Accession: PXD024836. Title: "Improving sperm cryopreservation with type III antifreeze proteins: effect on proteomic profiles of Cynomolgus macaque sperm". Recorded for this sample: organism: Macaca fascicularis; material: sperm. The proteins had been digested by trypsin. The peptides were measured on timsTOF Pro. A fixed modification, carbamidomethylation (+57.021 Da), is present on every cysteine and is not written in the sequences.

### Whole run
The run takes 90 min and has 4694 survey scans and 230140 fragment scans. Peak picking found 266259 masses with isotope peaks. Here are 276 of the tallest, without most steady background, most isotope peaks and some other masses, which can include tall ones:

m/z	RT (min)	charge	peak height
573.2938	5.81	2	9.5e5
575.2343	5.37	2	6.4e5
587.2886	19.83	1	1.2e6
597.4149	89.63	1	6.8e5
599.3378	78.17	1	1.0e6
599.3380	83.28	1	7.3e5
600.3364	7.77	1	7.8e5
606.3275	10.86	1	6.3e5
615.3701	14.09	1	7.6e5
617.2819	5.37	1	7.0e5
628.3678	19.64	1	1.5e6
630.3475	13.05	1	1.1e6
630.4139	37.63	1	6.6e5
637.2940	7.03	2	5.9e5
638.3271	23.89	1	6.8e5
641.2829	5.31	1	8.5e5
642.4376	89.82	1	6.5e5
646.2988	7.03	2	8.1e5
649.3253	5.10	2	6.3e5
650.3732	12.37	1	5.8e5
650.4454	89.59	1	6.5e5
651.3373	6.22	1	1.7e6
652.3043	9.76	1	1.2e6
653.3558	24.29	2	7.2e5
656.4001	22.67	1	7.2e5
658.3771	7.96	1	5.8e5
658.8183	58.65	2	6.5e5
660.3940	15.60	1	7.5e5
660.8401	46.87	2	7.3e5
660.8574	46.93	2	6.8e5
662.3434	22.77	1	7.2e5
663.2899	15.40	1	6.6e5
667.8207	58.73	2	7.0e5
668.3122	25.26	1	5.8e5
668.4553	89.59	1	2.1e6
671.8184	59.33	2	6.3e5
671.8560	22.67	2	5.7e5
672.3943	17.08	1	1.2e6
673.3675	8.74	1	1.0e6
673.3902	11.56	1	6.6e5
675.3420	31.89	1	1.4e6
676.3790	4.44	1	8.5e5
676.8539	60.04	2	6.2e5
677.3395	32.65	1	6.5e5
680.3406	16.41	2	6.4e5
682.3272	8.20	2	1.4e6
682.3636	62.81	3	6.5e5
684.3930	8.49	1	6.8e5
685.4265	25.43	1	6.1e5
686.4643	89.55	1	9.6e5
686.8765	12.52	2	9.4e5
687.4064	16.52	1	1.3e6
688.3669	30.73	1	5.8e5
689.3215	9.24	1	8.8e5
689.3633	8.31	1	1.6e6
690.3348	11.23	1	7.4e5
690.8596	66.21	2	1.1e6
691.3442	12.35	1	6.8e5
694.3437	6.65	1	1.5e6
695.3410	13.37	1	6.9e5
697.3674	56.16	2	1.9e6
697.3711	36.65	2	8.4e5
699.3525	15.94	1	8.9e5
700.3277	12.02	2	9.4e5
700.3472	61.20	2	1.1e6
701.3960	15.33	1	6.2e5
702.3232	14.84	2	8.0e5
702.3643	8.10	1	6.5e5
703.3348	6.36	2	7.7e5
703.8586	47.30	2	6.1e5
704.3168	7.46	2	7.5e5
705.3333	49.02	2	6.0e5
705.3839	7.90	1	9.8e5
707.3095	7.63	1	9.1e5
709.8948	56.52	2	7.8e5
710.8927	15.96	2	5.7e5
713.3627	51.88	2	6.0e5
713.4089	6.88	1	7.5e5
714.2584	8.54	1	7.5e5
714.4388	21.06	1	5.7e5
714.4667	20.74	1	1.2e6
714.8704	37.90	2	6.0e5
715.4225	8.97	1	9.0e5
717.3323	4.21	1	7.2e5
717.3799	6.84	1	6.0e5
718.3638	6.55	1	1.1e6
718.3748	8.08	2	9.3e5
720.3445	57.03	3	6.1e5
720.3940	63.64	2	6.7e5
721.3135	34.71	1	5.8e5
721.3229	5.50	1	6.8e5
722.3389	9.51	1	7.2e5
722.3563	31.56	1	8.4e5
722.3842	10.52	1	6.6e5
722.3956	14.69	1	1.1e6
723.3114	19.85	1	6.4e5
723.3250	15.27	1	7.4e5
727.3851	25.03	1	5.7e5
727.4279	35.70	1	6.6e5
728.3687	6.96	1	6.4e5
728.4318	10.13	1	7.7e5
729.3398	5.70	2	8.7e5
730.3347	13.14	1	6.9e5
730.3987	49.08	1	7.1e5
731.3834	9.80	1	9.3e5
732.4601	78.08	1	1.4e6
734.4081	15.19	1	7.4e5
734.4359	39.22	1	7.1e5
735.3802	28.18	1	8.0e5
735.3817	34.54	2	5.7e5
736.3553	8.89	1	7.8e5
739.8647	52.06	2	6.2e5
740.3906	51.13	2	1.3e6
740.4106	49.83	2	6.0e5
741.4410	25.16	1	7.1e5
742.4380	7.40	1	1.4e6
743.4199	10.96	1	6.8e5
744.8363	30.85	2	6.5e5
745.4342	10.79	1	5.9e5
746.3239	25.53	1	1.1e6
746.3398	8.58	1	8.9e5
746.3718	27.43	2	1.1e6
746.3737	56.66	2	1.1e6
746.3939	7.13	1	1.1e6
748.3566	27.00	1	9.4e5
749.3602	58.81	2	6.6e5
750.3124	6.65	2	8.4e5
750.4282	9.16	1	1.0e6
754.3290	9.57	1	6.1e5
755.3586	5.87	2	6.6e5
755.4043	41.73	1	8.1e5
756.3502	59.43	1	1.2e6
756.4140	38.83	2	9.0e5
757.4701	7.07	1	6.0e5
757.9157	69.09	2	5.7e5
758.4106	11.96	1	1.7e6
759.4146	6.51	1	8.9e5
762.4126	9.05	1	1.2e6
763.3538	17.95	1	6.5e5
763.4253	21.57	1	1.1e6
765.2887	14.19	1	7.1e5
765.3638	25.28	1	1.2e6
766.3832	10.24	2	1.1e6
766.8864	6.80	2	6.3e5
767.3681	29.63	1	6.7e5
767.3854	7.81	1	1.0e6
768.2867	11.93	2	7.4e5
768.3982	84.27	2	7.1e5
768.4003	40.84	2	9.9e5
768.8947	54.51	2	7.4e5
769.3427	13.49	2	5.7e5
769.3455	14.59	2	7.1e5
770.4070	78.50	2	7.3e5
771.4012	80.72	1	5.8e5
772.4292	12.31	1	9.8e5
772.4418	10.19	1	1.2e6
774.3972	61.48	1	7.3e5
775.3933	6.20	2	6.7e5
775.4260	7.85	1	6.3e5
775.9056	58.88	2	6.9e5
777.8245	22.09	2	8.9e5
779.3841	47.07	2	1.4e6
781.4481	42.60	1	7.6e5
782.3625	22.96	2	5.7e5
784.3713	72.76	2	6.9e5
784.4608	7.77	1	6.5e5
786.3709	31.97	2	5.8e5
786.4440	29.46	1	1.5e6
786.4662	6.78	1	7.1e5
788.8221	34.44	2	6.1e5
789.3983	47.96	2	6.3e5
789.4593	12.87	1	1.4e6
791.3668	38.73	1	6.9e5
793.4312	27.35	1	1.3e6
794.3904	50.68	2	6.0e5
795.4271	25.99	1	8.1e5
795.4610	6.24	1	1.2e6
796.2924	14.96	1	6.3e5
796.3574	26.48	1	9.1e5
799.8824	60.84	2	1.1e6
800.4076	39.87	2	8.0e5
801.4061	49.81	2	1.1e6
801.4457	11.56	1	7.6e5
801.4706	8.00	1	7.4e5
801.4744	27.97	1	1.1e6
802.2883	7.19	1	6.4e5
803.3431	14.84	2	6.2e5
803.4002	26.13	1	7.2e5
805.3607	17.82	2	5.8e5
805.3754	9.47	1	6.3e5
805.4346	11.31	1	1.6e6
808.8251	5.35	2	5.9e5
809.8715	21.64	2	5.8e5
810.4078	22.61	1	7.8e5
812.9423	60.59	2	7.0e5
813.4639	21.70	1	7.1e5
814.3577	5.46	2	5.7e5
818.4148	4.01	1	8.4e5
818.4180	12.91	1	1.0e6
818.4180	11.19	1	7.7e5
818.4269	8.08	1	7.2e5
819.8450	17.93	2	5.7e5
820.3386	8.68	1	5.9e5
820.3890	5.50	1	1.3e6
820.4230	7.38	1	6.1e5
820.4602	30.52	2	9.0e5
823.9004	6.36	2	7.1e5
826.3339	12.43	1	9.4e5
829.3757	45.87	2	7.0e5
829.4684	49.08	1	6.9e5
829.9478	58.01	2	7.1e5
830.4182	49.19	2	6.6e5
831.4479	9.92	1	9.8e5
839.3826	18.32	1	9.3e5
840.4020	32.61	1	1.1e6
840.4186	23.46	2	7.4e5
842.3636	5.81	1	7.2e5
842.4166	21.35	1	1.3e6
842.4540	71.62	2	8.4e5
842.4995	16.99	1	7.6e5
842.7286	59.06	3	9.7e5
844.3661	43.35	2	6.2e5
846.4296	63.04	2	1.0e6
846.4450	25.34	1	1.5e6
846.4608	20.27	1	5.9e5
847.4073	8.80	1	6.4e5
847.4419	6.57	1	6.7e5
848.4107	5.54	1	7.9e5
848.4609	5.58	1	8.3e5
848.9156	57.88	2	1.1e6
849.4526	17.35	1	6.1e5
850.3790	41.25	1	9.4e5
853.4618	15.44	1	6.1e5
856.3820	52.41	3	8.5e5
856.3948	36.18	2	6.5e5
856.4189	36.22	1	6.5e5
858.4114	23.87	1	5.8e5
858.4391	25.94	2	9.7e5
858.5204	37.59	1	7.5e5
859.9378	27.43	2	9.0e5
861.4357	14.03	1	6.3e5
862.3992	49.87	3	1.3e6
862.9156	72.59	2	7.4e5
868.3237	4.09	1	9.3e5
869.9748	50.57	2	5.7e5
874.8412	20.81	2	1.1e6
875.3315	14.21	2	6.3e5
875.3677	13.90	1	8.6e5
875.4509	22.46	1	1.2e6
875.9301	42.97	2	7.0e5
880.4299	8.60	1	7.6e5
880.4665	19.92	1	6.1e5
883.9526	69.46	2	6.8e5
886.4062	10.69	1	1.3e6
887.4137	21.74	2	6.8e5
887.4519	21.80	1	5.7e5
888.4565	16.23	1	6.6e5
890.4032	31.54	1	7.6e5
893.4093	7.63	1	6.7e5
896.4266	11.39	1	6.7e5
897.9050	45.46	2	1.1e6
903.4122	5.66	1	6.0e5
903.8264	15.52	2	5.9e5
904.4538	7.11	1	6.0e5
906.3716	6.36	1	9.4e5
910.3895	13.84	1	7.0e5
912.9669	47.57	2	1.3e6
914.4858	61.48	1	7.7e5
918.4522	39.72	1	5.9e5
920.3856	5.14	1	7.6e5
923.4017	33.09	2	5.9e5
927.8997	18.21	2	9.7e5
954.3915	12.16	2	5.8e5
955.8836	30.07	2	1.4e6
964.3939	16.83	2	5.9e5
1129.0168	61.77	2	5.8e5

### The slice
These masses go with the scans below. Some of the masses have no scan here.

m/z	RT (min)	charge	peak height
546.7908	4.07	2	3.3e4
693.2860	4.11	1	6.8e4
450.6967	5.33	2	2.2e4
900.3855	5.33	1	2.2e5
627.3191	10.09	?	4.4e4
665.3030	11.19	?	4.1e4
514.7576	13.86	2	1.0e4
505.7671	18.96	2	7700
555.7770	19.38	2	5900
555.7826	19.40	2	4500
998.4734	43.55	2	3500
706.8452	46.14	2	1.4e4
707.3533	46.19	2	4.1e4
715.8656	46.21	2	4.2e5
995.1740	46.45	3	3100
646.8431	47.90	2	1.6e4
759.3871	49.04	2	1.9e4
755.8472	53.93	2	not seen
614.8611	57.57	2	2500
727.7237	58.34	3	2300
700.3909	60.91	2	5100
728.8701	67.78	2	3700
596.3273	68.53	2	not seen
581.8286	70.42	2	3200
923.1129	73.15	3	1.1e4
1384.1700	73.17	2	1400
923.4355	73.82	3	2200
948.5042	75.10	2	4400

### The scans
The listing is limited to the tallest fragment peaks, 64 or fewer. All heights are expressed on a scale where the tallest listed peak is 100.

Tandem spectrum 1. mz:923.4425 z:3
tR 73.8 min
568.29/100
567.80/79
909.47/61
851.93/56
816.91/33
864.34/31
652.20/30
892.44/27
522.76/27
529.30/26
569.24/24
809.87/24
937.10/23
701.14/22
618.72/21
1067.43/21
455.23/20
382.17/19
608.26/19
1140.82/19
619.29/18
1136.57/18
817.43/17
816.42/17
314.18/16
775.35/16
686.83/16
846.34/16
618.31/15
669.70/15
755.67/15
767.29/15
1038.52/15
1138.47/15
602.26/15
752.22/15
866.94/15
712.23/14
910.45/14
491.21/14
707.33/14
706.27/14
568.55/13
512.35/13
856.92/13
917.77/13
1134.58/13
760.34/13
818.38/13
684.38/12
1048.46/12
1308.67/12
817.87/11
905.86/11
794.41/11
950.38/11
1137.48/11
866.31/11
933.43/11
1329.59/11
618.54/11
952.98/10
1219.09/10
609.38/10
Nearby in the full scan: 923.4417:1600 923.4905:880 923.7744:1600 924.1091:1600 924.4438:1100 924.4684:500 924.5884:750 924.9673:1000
Fragment matches: y9++ = 455.23; y5 = 529.30; y11++ = 567.80; y11++ isotope = 568.29; y12++ = 618.31; b5 = 652.20; y8-H2O = 794.41; y15++ = 816.42; b7-H2O = 846.34; y16++ = 851.93; b7 = 864.34; y9-NH3 = 892.44; y9 = 909.47; p-NH3+++ = 917.77; y18++ = 952.98; y11 = 1134.58; b10 = 1137.48; b12-H2O = 1329.59
Top hit: DFCNN(deam)LVTTAPLWTPQPPADPGSLR, 0.50; else DFCN(deam)NLVTTAPLWTPQPPADPGSLR, 0.35

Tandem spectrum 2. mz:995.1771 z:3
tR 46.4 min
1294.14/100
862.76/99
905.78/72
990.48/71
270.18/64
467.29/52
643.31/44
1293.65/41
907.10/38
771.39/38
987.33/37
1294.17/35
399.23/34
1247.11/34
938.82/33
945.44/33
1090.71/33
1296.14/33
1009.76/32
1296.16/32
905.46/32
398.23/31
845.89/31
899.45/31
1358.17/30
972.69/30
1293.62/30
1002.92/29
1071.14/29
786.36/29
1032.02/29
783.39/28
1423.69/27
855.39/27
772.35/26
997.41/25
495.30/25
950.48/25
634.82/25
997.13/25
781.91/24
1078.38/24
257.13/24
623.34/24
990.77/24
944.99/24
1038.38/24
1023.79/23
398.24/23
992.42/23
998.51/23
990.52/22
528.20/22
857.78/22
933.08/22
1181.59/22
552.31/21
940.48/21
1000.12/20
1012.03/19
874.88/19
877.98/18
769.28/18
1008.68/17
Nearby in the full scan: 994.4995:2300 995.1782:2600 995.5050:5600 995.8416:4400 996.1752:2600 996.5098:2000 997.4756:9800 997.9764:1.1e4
Fragment matches: b3 = 270.18; b4 = 398.24; b5 = 495.30; b6 = 552.31; b7 = 623.34; y6 = 643.31; y15++ = 781.91; y27+++ = 905.46; y26++ = 1293.65
Top hit: GLVQPGADQSGLAQVGAVQHSLVQPGADQR, 0.60; else something else, 0.40

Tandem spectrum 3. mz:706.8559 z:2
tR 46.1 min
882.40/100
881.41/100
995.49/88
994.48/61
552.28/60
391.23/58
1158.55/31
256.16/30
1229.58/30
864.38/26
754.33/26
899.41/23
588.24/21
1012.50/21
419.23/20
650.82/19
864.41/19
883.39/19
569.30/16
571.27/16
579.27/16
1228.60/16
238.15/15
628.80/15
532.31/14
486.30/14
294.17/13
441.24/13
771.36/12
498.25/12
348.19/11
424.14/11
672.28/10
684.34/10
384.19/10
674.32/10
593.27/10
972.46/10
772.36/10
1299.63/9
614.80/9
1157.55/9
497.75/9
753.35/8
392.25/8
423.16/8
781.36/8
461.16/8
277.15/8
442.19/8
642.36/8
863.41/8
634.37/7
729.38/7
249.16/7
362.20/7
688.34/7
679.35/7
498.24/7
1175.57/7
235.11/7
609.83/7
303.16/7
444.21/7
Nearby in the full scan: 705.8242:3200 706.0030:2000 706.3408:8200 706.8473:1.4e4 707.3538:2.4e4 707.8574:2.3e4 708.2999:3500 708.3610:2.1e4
Fragment matches: b3-H2O = 238.15; b3 = 256.16; y2-NH3 = 277.15; y2 = 294.17; internal AYI = 348.19; a4 = 391.23; b4 = 419.23; y3 = 441.24; y8++ = 497.75; b5 = 532.31; y4-NH3 = 552.28; y4 = 569.30; y9++ = 579.27; y10++ = 614.80; b6-H2O = 642.36; y5 = 684.34; b7 = 729.38; y6 = 753.35; y7-H2O = 863.41; y7-NH3 = 864.38; y7 = 881.41; b9 = 972.46; y8 = 994.48; y9 = 1157.55; y10 = 1228.60; y11 = 1299.63
Top hit: IAAYIQS(-h2o)DQFFK, 0.30; else something else, 0.70

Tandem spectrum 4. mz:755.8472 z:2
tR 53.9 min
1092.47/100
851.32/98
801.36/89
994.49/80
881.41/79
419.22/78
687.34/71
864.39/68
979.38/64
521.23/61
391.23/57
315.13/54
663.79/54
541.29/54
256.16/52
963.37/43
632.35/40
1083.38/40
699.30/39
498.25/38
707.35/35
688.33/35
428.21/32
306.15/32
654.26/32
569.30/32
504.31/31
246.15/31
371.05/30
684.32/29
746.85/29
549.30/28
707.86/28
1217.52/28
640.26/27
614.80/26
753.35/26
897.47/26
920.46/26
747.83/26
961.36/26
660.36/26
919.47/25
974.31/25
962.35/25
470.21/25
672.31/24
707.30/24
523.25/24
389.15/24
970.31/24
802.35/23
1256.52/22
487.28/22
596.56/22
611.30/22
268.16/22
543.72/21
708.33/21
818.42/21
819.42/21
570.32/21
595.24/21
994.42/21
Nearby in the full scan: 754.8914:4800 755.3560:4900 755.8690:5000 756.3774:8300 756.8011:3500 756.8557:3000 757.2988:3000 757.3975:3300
Fragment matches: b3 = 256.16; a4 = 391.23; b4 = 419.22; y4 = 569.30; y10-H3PO4++ = 614.80; b6 = 660.36; y10++ = 663.79; y5 = 684.32; y11++ = 699.30; p-H2O++ = 746.85; y6-H3PO4 = 753.35; y6 = 851.32; y7-H3PO4 = 881.41; y7-H2O = 961.36; y7-NH3 = 962.35; y7 = 979.38; y8-H3PO4 = 994.49; y8 = 1092.47; b10 = 1217.52
Top hit: IAAYIQS(ph)DQFFK, 0.95

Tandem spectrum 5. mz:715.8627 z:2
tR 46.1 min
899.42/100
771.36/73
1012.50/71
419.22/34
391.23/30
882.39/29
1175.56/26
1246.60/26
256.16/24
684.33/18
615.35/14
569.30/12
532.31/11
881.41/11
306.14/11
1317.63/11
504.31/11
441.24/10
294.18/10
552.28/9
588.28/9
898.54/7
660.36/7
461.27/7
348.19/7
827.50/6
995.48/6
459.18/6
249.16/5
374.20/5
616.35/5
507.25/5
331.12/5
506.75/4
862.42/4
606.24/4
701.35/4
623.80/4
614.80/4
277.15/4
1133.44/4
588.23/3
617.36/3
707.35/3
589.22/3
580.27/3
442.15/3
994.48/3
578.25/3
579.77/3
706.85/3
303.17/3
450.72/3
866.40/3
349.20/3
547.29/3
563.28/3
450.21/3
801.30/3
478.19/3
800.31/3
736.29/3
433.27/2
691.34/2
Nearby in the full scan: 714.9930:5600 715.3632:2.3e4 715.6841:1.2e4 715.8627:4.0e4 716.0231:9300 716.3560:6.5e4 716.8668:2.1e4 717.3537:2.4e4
Compared with scan 4, the neutral mass is about 79.97 Da lighter. Shared peaks include that scan's b3, b4, b6, y4 and y5. Shifted by that mass, divided by the ion's charge: scan 4's y6 to 771.36, y7 to 899.42, y8 to 1012.50, y10++ to 623.80.
Fragment matches: b3 = 256.16; y2-NH3 = 277.15; y2 = 294.18; internal AAY = 306.14; internal QSD = 331.12; internal AYI = 348.19; a4 = 391.23; b4 = 419.22; y3 = 441.24; y7++ = 450.21; y7++ isotope = 450.72; internal QSDQ = 459.18; internal SDQF = 478.19; a5 = 504.31; y8++ = 506.75; y8++ isotope = 507.25; b5 = 532.31; y4-NH3 = 552.28; y4 = 569.30; y9-NH3++ = 579.77; y9-NH3++ isotope = 580.27; y9++ = 588.28; y10-H2O++ = 614.80; y10++ = 623.80; b6 = 660.36; y5 = 684.33; p-H2O++ = 706.85; p-NH3++ = 707.35; y6 = 771.36; b8 = 862.42; y7-H2O = 881.41; y7-NH3 = 882.39; y7 = 899.42; y8-H2O = 994.48; y8-NH3 = 995.48; y8 = 1012.50; y9 = 1175.56; y10 = 1246.60; y11 = 1317.63
Top hit: IAAYIQSDQFFK, 0.99

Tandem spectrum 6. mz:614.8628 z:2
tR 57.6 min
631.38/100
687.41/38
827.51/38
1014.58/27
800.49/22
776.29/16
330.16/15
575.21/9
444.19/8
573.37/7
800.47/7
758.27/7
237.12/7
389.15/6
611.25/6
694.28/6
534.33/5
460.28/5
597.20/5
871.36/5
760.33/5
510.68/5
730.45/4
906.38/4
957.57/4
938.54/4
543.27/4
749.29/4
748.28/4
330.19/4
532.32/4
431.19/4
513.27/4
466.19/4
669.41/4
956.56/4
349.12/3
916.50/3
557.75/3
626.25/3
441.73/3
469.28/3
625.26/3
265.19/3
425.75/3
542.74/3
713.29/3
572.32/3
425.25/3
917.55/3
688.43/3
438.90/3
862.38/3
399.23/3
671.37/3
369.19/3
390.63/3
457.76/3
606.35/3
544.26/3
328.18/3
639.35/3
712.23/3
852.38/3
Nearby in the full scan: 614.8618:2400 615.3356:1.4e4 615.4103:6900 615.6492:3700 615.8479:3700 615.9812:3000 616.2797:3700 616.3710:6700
Fragment matches: b3 = 330.16; y5 = 573.37; p-NH3++ = 606.35; y6-H2O = 669.41; y6 = 687.41; y7 = 800.49; y9 = 1014.58
Top hit: TLDVLNITIAR, 0.99
Likely also present: TYYM(ox)SGGLQPVPIVFR, 3+, precursor 615.31. Ions: b4 = 575.21; y5 = 631.38; y6 = 730.45; b7 = 776.29; y7 = 827.51

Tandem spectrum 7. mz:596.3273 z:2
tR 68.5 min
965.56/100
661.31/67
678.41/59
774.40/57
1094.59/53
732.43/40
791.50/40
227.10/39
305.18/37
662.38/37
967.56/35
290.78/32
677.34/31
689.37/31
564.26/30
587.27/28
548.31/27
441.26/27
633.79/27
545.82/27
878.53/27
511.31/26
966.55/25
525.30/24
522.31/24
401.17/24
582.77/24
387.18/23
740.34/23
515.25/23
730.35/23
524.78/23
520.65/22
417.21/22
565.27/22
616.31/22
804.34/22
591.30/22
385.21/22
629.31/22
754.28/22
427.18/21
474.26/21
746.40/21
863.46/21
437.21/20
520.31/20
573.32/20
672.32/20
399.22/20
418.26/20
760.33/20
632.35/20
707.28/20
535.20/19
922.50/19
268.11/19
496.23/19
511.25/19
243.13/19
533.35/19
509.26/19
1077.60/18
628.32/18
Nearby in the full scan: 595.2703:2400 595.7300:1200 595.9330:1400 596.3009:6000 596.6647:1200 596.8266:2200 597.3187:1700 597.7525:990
Fragment matches: b2 = 227.10; y3 = 305.18; b4 = 401.17; y4 = 418.26; b5-H2O = 496.23; b6 = 661.31; y6 = 678.41; a7 = 746.40; b7 = 774.40; y7 = 791.50; y8 = 878.53; y9 = 965.56; y10-NH3 = 1077.60; y10 = 1094.59
Top hit: PESSLFIIASK, 0.99

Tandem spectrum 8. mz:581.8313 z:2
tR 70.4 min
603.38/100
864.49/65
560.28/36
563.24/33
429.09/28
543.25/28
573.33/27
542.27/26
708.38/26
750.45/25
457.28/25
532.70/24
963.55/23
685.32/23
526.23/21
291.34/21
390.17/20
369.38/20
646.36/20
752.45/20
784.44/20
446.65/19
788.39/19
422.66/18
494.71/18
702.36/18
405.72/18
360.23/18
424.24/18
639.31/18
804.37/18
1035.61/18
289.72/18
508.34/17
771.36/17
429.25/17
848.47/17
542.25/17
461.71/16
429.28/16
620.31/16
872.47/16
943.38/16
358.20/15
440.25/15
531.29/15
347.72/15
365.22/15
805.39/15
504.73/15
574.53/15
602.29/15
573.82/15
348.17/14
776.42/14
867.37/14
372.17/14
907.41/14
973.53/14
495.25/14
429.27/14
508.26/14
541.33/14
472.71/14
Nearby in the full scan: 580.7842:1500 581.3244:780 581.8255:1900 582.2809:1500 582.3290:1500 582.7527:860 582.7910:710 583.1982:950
Fragment matches: y7-NH3++ = 424.24; b5-H2O = 542.27; b5-NH3 = 543.25; b5 = 560.28; p-NH3++ = 573.33; y5 = 603.38; b6-H2O = 639.31; y6 = 750.45; y7 = 864.49; y8 = 963.55
Top hit: QAVNFPFLVK, 0.75; else something else, 0.25

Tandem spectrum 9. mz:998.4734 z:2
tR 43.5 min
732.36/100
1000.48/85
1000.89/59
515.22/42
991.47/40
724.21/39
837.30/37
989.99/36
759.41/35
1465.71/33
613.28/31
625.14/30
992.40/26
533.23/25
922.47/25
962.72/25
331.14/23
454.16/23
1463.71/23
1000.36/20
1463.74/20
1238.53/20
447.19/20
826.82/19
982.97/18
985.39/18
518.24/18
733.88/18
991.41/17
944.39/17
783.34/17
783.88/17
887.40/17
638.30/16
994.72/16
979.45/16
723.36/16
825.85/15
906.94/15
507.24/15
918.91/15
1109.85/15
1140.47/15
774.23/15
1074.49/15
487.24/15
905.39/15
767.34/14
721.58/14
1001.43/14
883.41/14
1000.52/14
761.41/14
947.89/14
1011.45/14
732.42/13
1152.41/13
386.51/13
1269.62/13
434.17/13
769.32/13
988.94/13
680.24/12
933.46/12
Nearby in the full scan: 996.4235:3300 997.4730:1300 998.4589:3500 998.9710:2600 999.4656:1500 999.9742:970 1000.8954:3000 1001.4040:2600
Fragment matches: b3 = 331.14; b5-H2O = 515.22; b5 = 533.23; y12-H2O++ = 723.36; y12++ = 732.36; y6 = 759.41; y7 = 922.47; p-NH3++ = 989.99; b10 = 1074.49; y10 = 1269.62; y12 = 1463.74
Top hit: CAVTTPPPSYYPYPNLR, 0.65; else something else, 0.35

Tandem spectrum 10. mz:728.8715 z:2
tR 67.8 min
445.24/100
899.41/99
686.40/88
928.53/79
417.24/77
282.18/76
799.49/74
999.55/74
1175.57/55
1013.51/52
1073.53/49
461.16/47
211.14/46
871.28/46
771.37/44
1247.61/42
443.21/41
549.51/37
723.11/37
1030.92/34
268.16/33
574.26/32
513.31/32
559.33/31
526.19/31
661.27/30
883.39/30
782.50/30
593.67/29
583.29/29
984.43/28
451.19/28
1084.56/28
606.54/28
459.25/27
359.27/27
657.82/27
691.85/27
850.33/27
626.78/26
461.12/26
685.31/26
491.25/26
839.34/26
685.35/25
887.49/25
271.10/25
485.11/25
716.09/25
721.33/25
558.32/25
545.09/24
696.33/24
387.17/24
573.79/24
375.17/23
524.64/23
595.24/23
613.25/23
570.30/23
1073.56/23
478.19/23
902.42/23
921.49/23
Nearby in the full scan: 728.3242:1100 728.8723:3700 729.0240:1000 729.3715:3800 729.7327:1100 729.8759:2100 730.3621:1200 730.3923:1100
Fragment matches: b2 = 211.14; b3 = 282.18; a4 = 417.24; b4 = 445.24; internal SDQF = 478.19; b5 = 558.32; y6 = 771.37; y7 = 899.41; y9 = 1175.57
Top hit: (+26)-IAAYIQSDQFFK, 0.40; else something else, 0.60

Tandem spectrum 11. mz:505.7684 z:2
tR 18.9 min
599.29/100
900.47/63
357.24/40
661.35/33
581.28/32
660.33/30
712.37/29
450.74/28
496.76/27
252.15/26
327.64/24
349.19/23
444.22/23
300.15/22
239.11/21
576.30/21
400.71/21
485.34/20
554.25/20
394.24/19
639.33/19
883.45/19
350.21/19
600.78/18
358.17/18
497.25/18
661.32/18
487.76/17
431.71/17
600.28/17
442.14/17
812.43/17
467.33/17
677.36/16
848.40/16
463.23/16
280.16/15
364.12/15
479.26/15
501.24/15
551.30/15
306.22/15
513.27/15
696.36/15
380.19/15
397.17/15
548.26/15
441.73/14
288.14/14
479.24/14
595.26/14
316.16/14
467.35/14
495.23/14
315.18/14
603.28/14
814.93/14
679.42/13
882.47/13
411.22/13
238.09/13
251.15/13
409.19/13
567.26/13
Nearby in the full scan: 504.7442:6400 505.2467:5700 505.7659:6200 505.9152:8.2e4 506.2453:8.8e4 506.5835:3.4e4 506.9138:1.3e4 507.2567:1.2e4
Fragment matches: none
Top hit: unassigned

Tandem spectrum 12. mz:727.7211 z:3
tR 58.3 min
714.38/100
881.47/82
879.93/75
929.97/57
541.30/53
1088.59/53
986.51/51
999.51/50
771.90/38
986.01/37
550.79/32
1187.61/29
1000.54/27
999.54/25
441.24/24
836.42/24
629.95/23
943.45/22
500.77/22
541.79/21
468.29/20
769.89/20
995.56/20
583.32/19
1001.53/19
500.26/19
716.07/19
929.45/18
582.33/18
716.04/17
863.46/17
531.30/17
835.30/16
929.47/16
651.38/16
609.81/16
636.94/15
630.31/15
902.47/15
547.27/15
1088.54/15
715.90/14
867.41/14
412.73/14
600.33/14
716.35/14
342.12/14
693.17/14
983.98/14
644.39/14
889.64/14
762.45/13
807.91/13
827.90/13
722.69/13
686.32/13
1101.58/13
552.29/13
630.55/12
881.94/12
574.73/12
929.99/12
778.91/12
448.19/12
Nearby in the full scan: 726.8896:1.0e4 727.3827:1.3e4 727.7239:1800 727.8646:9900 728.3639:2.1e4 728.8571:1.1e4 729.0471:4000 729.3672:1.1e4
Fragment matches: b7++ = 412.73; b8++ = 441.24; b4 = 468.29; y9++ = 500.26; y5 = 531.30; b10++ = 541.30; y10-H2O++ = 541.79; y10++ = 550.79; b5 = 582.33; b11-NH3++ = 583.32; y6 = 644.39; b8-H2O = 863.46; b8 = 881.47; y8 = 902.47; y9 = 999.54; y9 isotope = 1000.54; y11 = 1187.61
Top hit: RPTLNELGISTPEELGLDKV, 0.99

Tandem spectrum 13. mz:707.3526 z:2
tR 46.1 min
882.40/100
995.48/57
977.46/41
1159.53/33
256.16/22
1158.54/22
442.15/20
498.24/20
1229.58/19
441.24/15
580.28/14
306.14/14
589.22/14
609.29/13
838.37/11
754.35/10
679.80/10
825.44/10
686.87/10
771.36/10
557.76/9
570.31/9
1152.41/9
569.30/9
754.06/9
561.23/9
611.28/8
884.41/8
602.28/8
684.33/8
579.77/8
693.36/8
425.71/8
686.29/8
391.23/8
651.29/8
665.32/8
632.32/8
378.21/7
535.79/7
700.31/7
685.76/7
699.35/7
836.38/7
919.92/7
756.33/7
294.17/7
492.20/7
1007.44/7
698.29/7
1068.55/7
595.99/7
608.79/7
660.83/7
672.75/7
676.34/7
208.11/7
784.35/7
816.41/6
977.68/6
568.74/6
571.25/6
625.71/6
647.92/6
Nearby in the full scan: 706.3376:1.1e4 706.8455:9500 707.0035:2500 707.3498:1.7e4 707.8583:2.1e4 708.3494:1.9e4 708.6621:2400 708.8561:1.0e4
Relative to scan 5, the neutral mass is about 17.02 Da lighter. Shared peaks include that scan's b3, y2, y3, y4, y5 and y6. Shifted by that mass, divided by the ion's charge: that scan's y7 to 882.40, y8 to 995.48, y8++ to 498.24, y9 to 1158.54, y9++ to 579.77.
Fragment matches: b3 = 256.16; y2 = 294.17; y3 = 441.24; y8++ = 498.24; y4 = 569.30; y9-NH3++ = 571.25; y9++ = 579.77; y5 = 684.33; y6 = 771.36; y7 = 882.40; y8-H2O = 977.46; y8 = 995.48; y9 = 1158.54; y10 = 1229.58
Top hit: IAAYIQ(-nh3)SDQFFK, 0.75; else something else, 0.25

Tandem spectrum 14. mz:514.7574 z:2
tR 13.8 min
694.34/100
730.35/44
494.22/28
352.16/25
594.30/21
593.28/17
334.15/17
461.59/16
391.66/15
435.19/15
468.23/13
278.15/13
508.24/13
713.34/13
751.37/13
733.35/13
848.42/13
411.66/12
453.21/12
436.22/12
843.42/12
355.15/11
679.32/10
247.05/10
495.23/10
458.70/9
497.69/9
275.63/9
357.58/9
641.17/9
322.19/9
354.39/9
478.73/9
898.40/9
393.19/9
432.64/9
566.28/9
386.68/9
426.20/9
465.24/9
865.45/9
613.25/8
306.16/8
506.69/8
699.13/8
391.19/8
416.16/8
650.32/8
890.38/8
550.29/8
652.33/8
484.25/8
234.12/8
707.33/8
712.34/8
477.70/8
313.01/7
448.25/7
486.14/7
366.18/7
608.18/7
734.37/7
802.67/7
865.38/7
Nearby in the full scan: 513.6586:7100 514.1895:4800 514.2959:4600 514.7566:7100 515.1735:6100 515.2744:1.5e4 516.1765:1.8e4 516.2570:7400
Fragment matches: y2 = 278.15; b4 = 436.22; y4 = 494.22; b6 = 650.32; y6-H2O = 712.34; y6-NH3 = 713.34; y6 = 730.35; b7-H2O = 733.35; b7 = 751.37; y7 = 843.42; b8-NH3 = 865.38
Top hit: GQIHVDTMK, 0.98

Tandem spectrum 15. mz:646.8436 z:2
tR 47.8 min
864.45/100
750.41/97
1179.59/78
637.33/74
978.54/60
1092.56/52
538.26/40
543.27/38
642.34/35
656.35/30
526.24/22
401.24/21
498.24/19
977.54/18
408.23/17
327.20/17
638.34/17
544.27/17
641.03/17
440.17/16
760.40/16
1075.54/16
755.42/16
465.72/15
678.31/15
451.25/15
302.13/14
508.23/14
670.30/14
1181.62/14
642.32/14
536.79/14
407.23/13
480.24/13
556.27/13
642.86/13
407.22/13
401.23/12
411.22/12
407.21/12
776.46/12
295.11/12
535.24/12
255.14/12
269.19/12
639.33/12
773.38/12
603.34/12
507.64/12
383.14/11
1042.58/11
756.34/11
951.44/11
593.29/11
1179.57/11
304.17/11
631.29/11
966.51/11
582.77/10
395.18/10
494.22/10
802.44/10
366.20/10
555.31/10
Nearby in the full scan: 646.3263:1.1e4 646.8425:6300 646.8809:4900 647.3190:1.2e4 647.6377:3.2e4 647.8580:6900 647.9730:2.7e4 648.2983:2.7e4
Fragment matches: internal NLV = 327.20; y3 = 407.22; b4-H2O = 411.22; b5-NH3 = 526.24; y4 = 538.26; b5 = 543.27; y5 = 637.33; b6-H2O = 638.34; b6-NH3 = 639.33; b6 = 656.35; y6 = 750.41; b7 = 755.42; y7 = 864.45; y8 = 977.54; y9-NH3 = 1075.54; y9 = 1092.56; y10 = 1179.59
Top hit: LSDLNLVMYPK, 0.99

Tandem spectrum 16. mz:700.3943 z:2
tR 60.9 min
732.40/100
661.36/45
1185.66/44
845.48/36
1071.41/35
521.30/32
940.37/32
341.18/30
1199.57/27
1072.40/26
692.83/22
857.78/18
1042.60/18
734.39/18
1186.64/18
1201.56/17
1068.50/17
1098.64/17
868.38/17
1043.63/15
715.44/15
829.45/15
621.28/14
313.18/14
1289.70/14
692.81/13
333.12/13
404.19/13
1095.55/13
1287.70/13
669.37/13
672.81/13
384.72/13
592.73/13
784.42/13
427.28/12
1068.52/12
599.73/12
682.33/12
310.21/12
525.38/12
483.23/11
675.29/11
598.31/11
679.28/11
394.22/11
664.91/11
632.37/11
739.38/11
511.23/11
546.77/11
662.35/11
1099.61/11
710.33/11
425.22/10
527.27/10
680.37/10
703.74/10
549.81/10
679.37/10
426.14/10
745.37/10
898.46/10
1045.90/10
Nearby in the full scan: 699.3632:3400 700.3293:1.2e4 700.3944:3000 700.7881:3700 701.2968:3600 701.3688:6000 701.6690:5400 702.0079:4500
Fragment matches: internal PVI = 310.21; b4-H2O = 341.18; y9++ = 521.30; y10++ = 549.81; y5 = 661.36; y6 = 732.40; y7 = 845.48; y10 = 1098.64; y11 = 1185.66
Top hit: ITSGPVIAMEILR, 0.99

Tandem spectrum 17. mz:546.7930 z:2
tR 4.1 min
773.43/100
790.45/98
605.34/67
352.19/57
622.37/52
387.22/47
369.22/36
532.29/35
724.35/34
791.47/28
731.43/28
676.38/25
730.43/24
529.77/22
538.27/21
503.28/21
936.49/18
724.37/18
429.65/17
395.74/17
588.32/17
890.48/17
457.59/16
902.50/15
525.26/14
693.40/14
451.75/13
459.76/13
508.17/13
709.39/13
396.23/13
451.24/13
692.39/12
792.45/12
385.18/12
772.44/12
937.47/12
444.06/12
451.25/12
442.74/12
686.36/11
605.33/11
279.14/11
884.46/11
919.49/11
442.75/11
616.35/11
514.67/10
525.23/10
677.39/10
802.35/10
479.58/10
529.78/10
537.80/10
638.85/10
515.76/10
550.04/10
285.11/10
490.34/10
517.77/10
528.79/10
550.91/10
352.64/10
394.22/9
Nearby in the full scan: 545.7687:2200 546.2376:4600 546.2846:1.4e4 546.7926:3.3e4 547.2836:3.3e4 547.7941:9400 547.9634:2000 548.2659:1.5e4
Fragment matches: b3-H2O = 285.11; y3-NH3 = 352.19; y3 = 369.22; y7-NH3++ = 387.22; y7++ = 395.74; y8-NH3++ = 451.25; y8-NH3++ isotope = 451.75; y8++ = 459.76; y9++ = 503.28; p-H2O++ = 537.80; p-NH3++ = 538.27; y5-NH3 = 605.34; internal PAPRPP = 616.35; y5 = 622.37; y6-NH3 = 676.38; y6 = 693.40; b7 = 724.37; y7-NH3 = 773.43; y7 = 790.45
Top hit: SSQPAPRPPR, 0.99

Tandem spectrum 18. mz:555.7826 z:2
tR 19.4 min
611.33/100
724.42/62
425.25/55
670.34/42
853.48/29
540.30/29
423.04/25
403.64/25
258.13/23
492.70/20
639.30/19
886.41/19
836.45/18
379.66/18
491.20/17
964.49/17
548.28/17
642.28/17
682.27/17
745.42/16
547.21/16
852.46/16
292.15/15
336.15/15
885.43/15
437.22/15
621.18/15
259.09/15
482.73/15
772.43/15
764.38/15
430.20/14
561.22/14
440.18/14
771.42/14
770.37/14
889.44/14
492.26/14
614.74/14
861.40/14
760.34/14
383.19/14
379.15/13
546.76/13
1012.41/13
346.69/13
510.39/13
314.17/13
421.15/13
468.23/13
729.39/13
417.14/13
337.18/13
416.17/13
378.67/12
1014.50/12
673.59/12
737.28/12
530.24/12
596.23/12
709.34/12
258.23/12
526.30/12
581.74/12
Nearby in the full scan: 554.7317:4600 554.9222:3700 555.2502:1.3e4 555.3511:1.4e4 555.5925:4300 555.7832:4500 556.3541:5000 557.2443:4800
Fragment matches: b2 = 259.09; y3 = 425.25; y4 = 611.33; y5 = 724.42; y7-NH3 = 964.49
Top hit: EEQIWHIR, 0.95

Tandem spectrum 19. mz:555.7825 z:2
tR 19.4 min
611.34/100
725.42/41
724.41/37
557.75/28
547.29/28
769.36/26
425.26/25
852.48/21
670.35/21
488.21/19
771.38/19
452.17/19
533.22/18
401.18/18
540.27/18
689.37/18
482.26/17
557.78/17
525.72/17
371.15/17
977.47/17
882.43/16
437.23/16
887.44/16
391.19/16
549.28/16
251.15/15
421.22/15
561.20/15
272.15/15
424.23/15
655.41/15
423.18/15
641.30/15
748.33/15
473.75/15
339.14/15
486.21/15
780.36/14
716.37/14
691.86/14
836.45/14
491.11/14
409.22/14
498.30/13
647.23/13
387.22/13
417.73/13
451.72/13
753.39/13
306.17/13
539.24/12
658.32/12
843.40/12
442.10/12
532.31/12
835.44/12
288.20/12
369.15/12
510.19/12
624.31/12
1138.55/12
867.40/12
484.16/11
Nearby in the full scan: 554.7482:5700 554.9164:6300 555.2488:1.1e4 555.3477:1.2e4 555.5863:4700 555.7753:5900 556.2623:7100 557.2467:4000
Same precursor as scan 18 and at about the same time. Recurring here: scan 18's y3, y4 and y5.
Fragment matches: y2 = 288.20; y4++ = 306.17; y3 = 425.26; y7-H2O++ = 482.26; y4 = 611.34; y5 = 724.41; y6 = 852.48
Top hit: EEQIWHIR, 0.99

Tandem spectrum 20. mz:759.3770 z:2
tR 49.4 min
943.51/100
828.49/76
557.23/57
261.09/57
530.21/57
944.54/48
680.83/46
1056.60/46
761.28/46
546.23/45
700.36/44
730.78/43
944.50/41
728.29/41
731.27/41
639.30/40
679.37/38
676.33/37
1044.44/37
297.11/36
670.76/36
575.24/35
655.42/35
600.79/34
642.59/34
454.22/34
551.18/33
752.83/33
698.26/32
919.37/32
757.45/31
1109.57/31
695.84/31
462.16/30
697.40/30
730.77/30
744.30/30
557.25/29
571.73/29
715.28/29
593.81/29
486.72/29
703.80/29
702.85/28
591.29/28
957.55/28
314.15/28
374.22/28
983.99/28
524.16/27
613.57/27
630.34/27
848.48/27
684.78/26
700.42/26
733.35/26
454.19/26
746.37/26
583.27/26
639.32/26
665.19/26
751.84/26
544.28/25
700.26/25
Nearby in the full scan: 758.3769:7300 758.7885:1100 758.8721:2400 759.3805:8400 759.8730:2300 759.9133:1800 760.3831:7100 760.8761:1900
Fragment matches: b2 = 261.09; b4 = 462.16; b5-H2O = 557.23; b5 = 575.24; y6 = 700.42; y7 = 757.45; y8 = 828.49; y9 = 943.51; b10-H2O = 1044.44; y10 = 1056.60
Top hit: MENSLDAGPFLVPK, 0.90

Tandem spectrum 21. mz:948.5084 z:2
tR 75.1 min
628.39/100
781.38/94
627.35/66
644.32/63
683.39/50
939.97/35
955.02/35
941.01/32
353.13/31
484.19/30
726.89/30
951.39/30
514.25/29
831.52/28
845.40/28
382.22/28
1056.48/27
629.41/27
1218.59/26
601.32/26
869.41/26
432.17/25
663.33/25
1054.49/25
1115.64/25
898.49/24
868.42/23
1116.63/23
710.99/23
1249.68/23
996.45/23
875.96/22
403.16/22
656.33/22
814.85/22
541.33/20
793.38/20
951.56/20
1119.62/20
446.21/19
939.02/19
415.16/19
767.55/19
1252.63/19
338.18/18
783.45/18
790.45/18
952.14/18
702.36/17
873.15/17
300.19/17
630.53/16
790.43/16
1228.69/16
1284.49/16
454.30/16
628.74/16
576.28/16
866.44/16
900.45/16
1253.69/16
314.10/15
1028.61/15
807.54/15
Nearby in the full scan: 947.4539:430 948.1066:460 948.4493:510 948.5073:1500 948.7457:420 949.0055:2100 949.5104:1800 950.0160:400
Fragment matches: y3-NH3 = 300.19; b4 = 432.17; y6 = 628.39; b6 = 644.32; y12++ = 683.39; b7 = 781.38; y14++ = 790.43; b16-H2O++ = 866.44; b8 = 868.42; y9 = 1028.61; b9 = 1054.49; y10 = 1115.64
Top hit: TSQDVLHSWTIPTLGLK, 0.99

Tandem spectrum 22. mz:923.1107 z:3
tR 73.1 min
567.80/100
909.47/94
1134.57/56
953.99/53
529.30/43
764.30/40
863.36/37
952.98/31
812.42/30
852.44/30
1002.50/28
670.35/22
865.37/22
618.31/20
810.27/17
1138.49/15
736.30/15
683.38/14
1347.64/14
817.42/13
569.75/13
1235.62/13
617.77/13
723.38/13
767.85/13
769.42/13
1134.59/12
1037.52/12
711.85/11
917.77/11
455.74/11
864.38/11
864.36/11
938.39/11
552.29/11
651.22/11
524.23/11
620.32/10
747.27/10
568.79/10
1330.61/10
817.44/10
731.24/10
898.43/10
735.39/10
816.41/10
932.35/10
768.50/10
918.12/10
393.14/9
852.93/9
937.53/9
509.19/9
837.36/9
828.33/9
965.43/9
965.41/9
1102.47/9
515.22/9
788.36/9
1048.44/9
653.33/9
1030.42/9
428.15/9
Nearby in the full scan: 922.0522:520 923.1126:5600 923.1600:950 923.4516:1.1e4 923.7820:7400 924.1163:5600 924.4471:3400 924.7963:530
Fragment matches: y5 = 529.30; y11++ = 567.80; y12++ = 618.31; b5 = 651.22; internal PLWTPQ = 723.38; a6 = 736.30; b6-NH3 = 747.27; b6 = 764.30; y8 = 812.42; y15++ = 816.41; b7 = 863.36; y9 = 909.47; y18++ = 952.98; y19++ = 1002.50; y10 = 1037.52; b9-NH3 = 1048.44; y11 = 1134.59; y12 = 1235.62
Top hit: DFCNNLVTTAPLWTPQPPADPGSLR, 0.90

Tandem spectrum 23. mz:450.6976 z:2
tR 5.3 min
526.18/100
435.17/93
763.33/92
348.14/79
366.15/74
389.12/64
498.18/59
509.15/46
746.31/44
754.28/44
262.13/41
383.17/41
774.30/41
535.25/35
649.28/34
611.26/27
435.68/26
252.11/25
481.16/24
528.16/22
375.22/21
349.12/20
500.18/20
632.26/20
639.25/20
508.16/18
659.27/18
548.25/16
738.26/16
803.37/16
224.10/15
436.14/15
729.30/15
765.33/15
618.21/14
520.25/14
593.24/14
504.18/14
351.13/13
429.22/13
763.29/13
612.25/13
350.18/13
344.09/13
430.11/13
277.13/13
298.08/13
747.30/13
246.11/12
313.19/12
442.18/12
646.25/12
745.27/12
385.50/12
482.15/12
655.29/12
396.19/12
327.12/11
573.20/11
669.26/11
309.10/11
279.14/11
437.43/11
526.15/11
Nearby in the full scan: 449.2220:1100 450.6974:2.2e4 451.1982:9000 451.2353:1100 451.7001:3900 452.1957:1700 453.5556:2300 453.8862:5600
Fragment matches: b2 = 252.11; y2 = 262.13; b3-H2O = 348.14; b3 = 366.15; y3 = 375.22; internal NNC = 389.12; p-NH3++ = 442.18; b4-H2O = 508.16; b4-NH3 = 509.15; b4 = 526.18; y4 = 535.25; a5 = 611.26; y5-NH3 = 632.26; b5 = 639.25; y5 = 649.28; y6-NH3 = 746.31; b6 = 754.28; y6 = 763.33
Top hit: HNNCLDK, 0.99

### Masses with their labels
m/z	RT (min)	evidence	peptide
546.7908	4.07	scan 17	SSQPAPRPPR
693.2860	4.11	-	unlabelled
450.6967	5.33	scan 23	HNNCLDK
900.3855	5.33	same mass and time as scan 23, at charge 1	HNNCLDK
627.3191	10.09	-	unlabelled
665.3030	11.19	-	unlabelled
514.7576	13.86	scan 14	GQIHVDTMK
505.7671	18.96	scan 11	unlabelled
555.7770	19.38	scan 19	EEQIWHIR
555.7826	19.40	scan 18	EEQIWHIR
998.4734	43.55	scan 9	CAVTTPPPSYYPYPNLR (uncertain)
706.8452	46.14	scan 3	IAAYIQS(-h2o)DQFFK (only a guess)
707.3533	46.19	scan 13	IAAYIQ(-nh3)SDQFFK (uncertain)
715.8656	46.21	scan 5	IAAYIQSDQFFK
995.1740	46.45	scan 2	GLVQPGADQSGLAQVGAVQHSLVQPGADQR (uncertain)
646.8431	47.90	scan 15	LSDLNLVMYPK
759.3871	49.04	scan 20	MENSLDAGPFLVPK
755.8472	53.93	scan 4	IAAYIQS(ph)DQFFK
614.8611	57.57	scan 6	TLDVLNITIAR
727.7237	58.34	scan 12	RPTLNELGISTPEELGLDKV
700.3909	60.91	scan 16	ITSGPVIAMEILR
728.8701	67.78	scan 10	(+26)-IAAYIQSDQFFK (only a guess)
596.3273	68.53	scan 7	PESSLFIIASK
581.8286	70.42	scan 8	QAVNFPFLVK (uncertain)
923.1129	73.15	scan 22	DFCNNLVTTAPLWTPQPPADPGSLR
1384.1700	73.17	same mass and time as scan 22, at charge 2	DFCNNLVTTAPLWTPQPPADPGSLR
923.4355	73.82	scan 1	DFCNN(deam)LVTTAPLWTPQPPADPGSLR (site uncertain)
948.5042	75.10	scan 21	TSQDVLHSWTIPTLGLK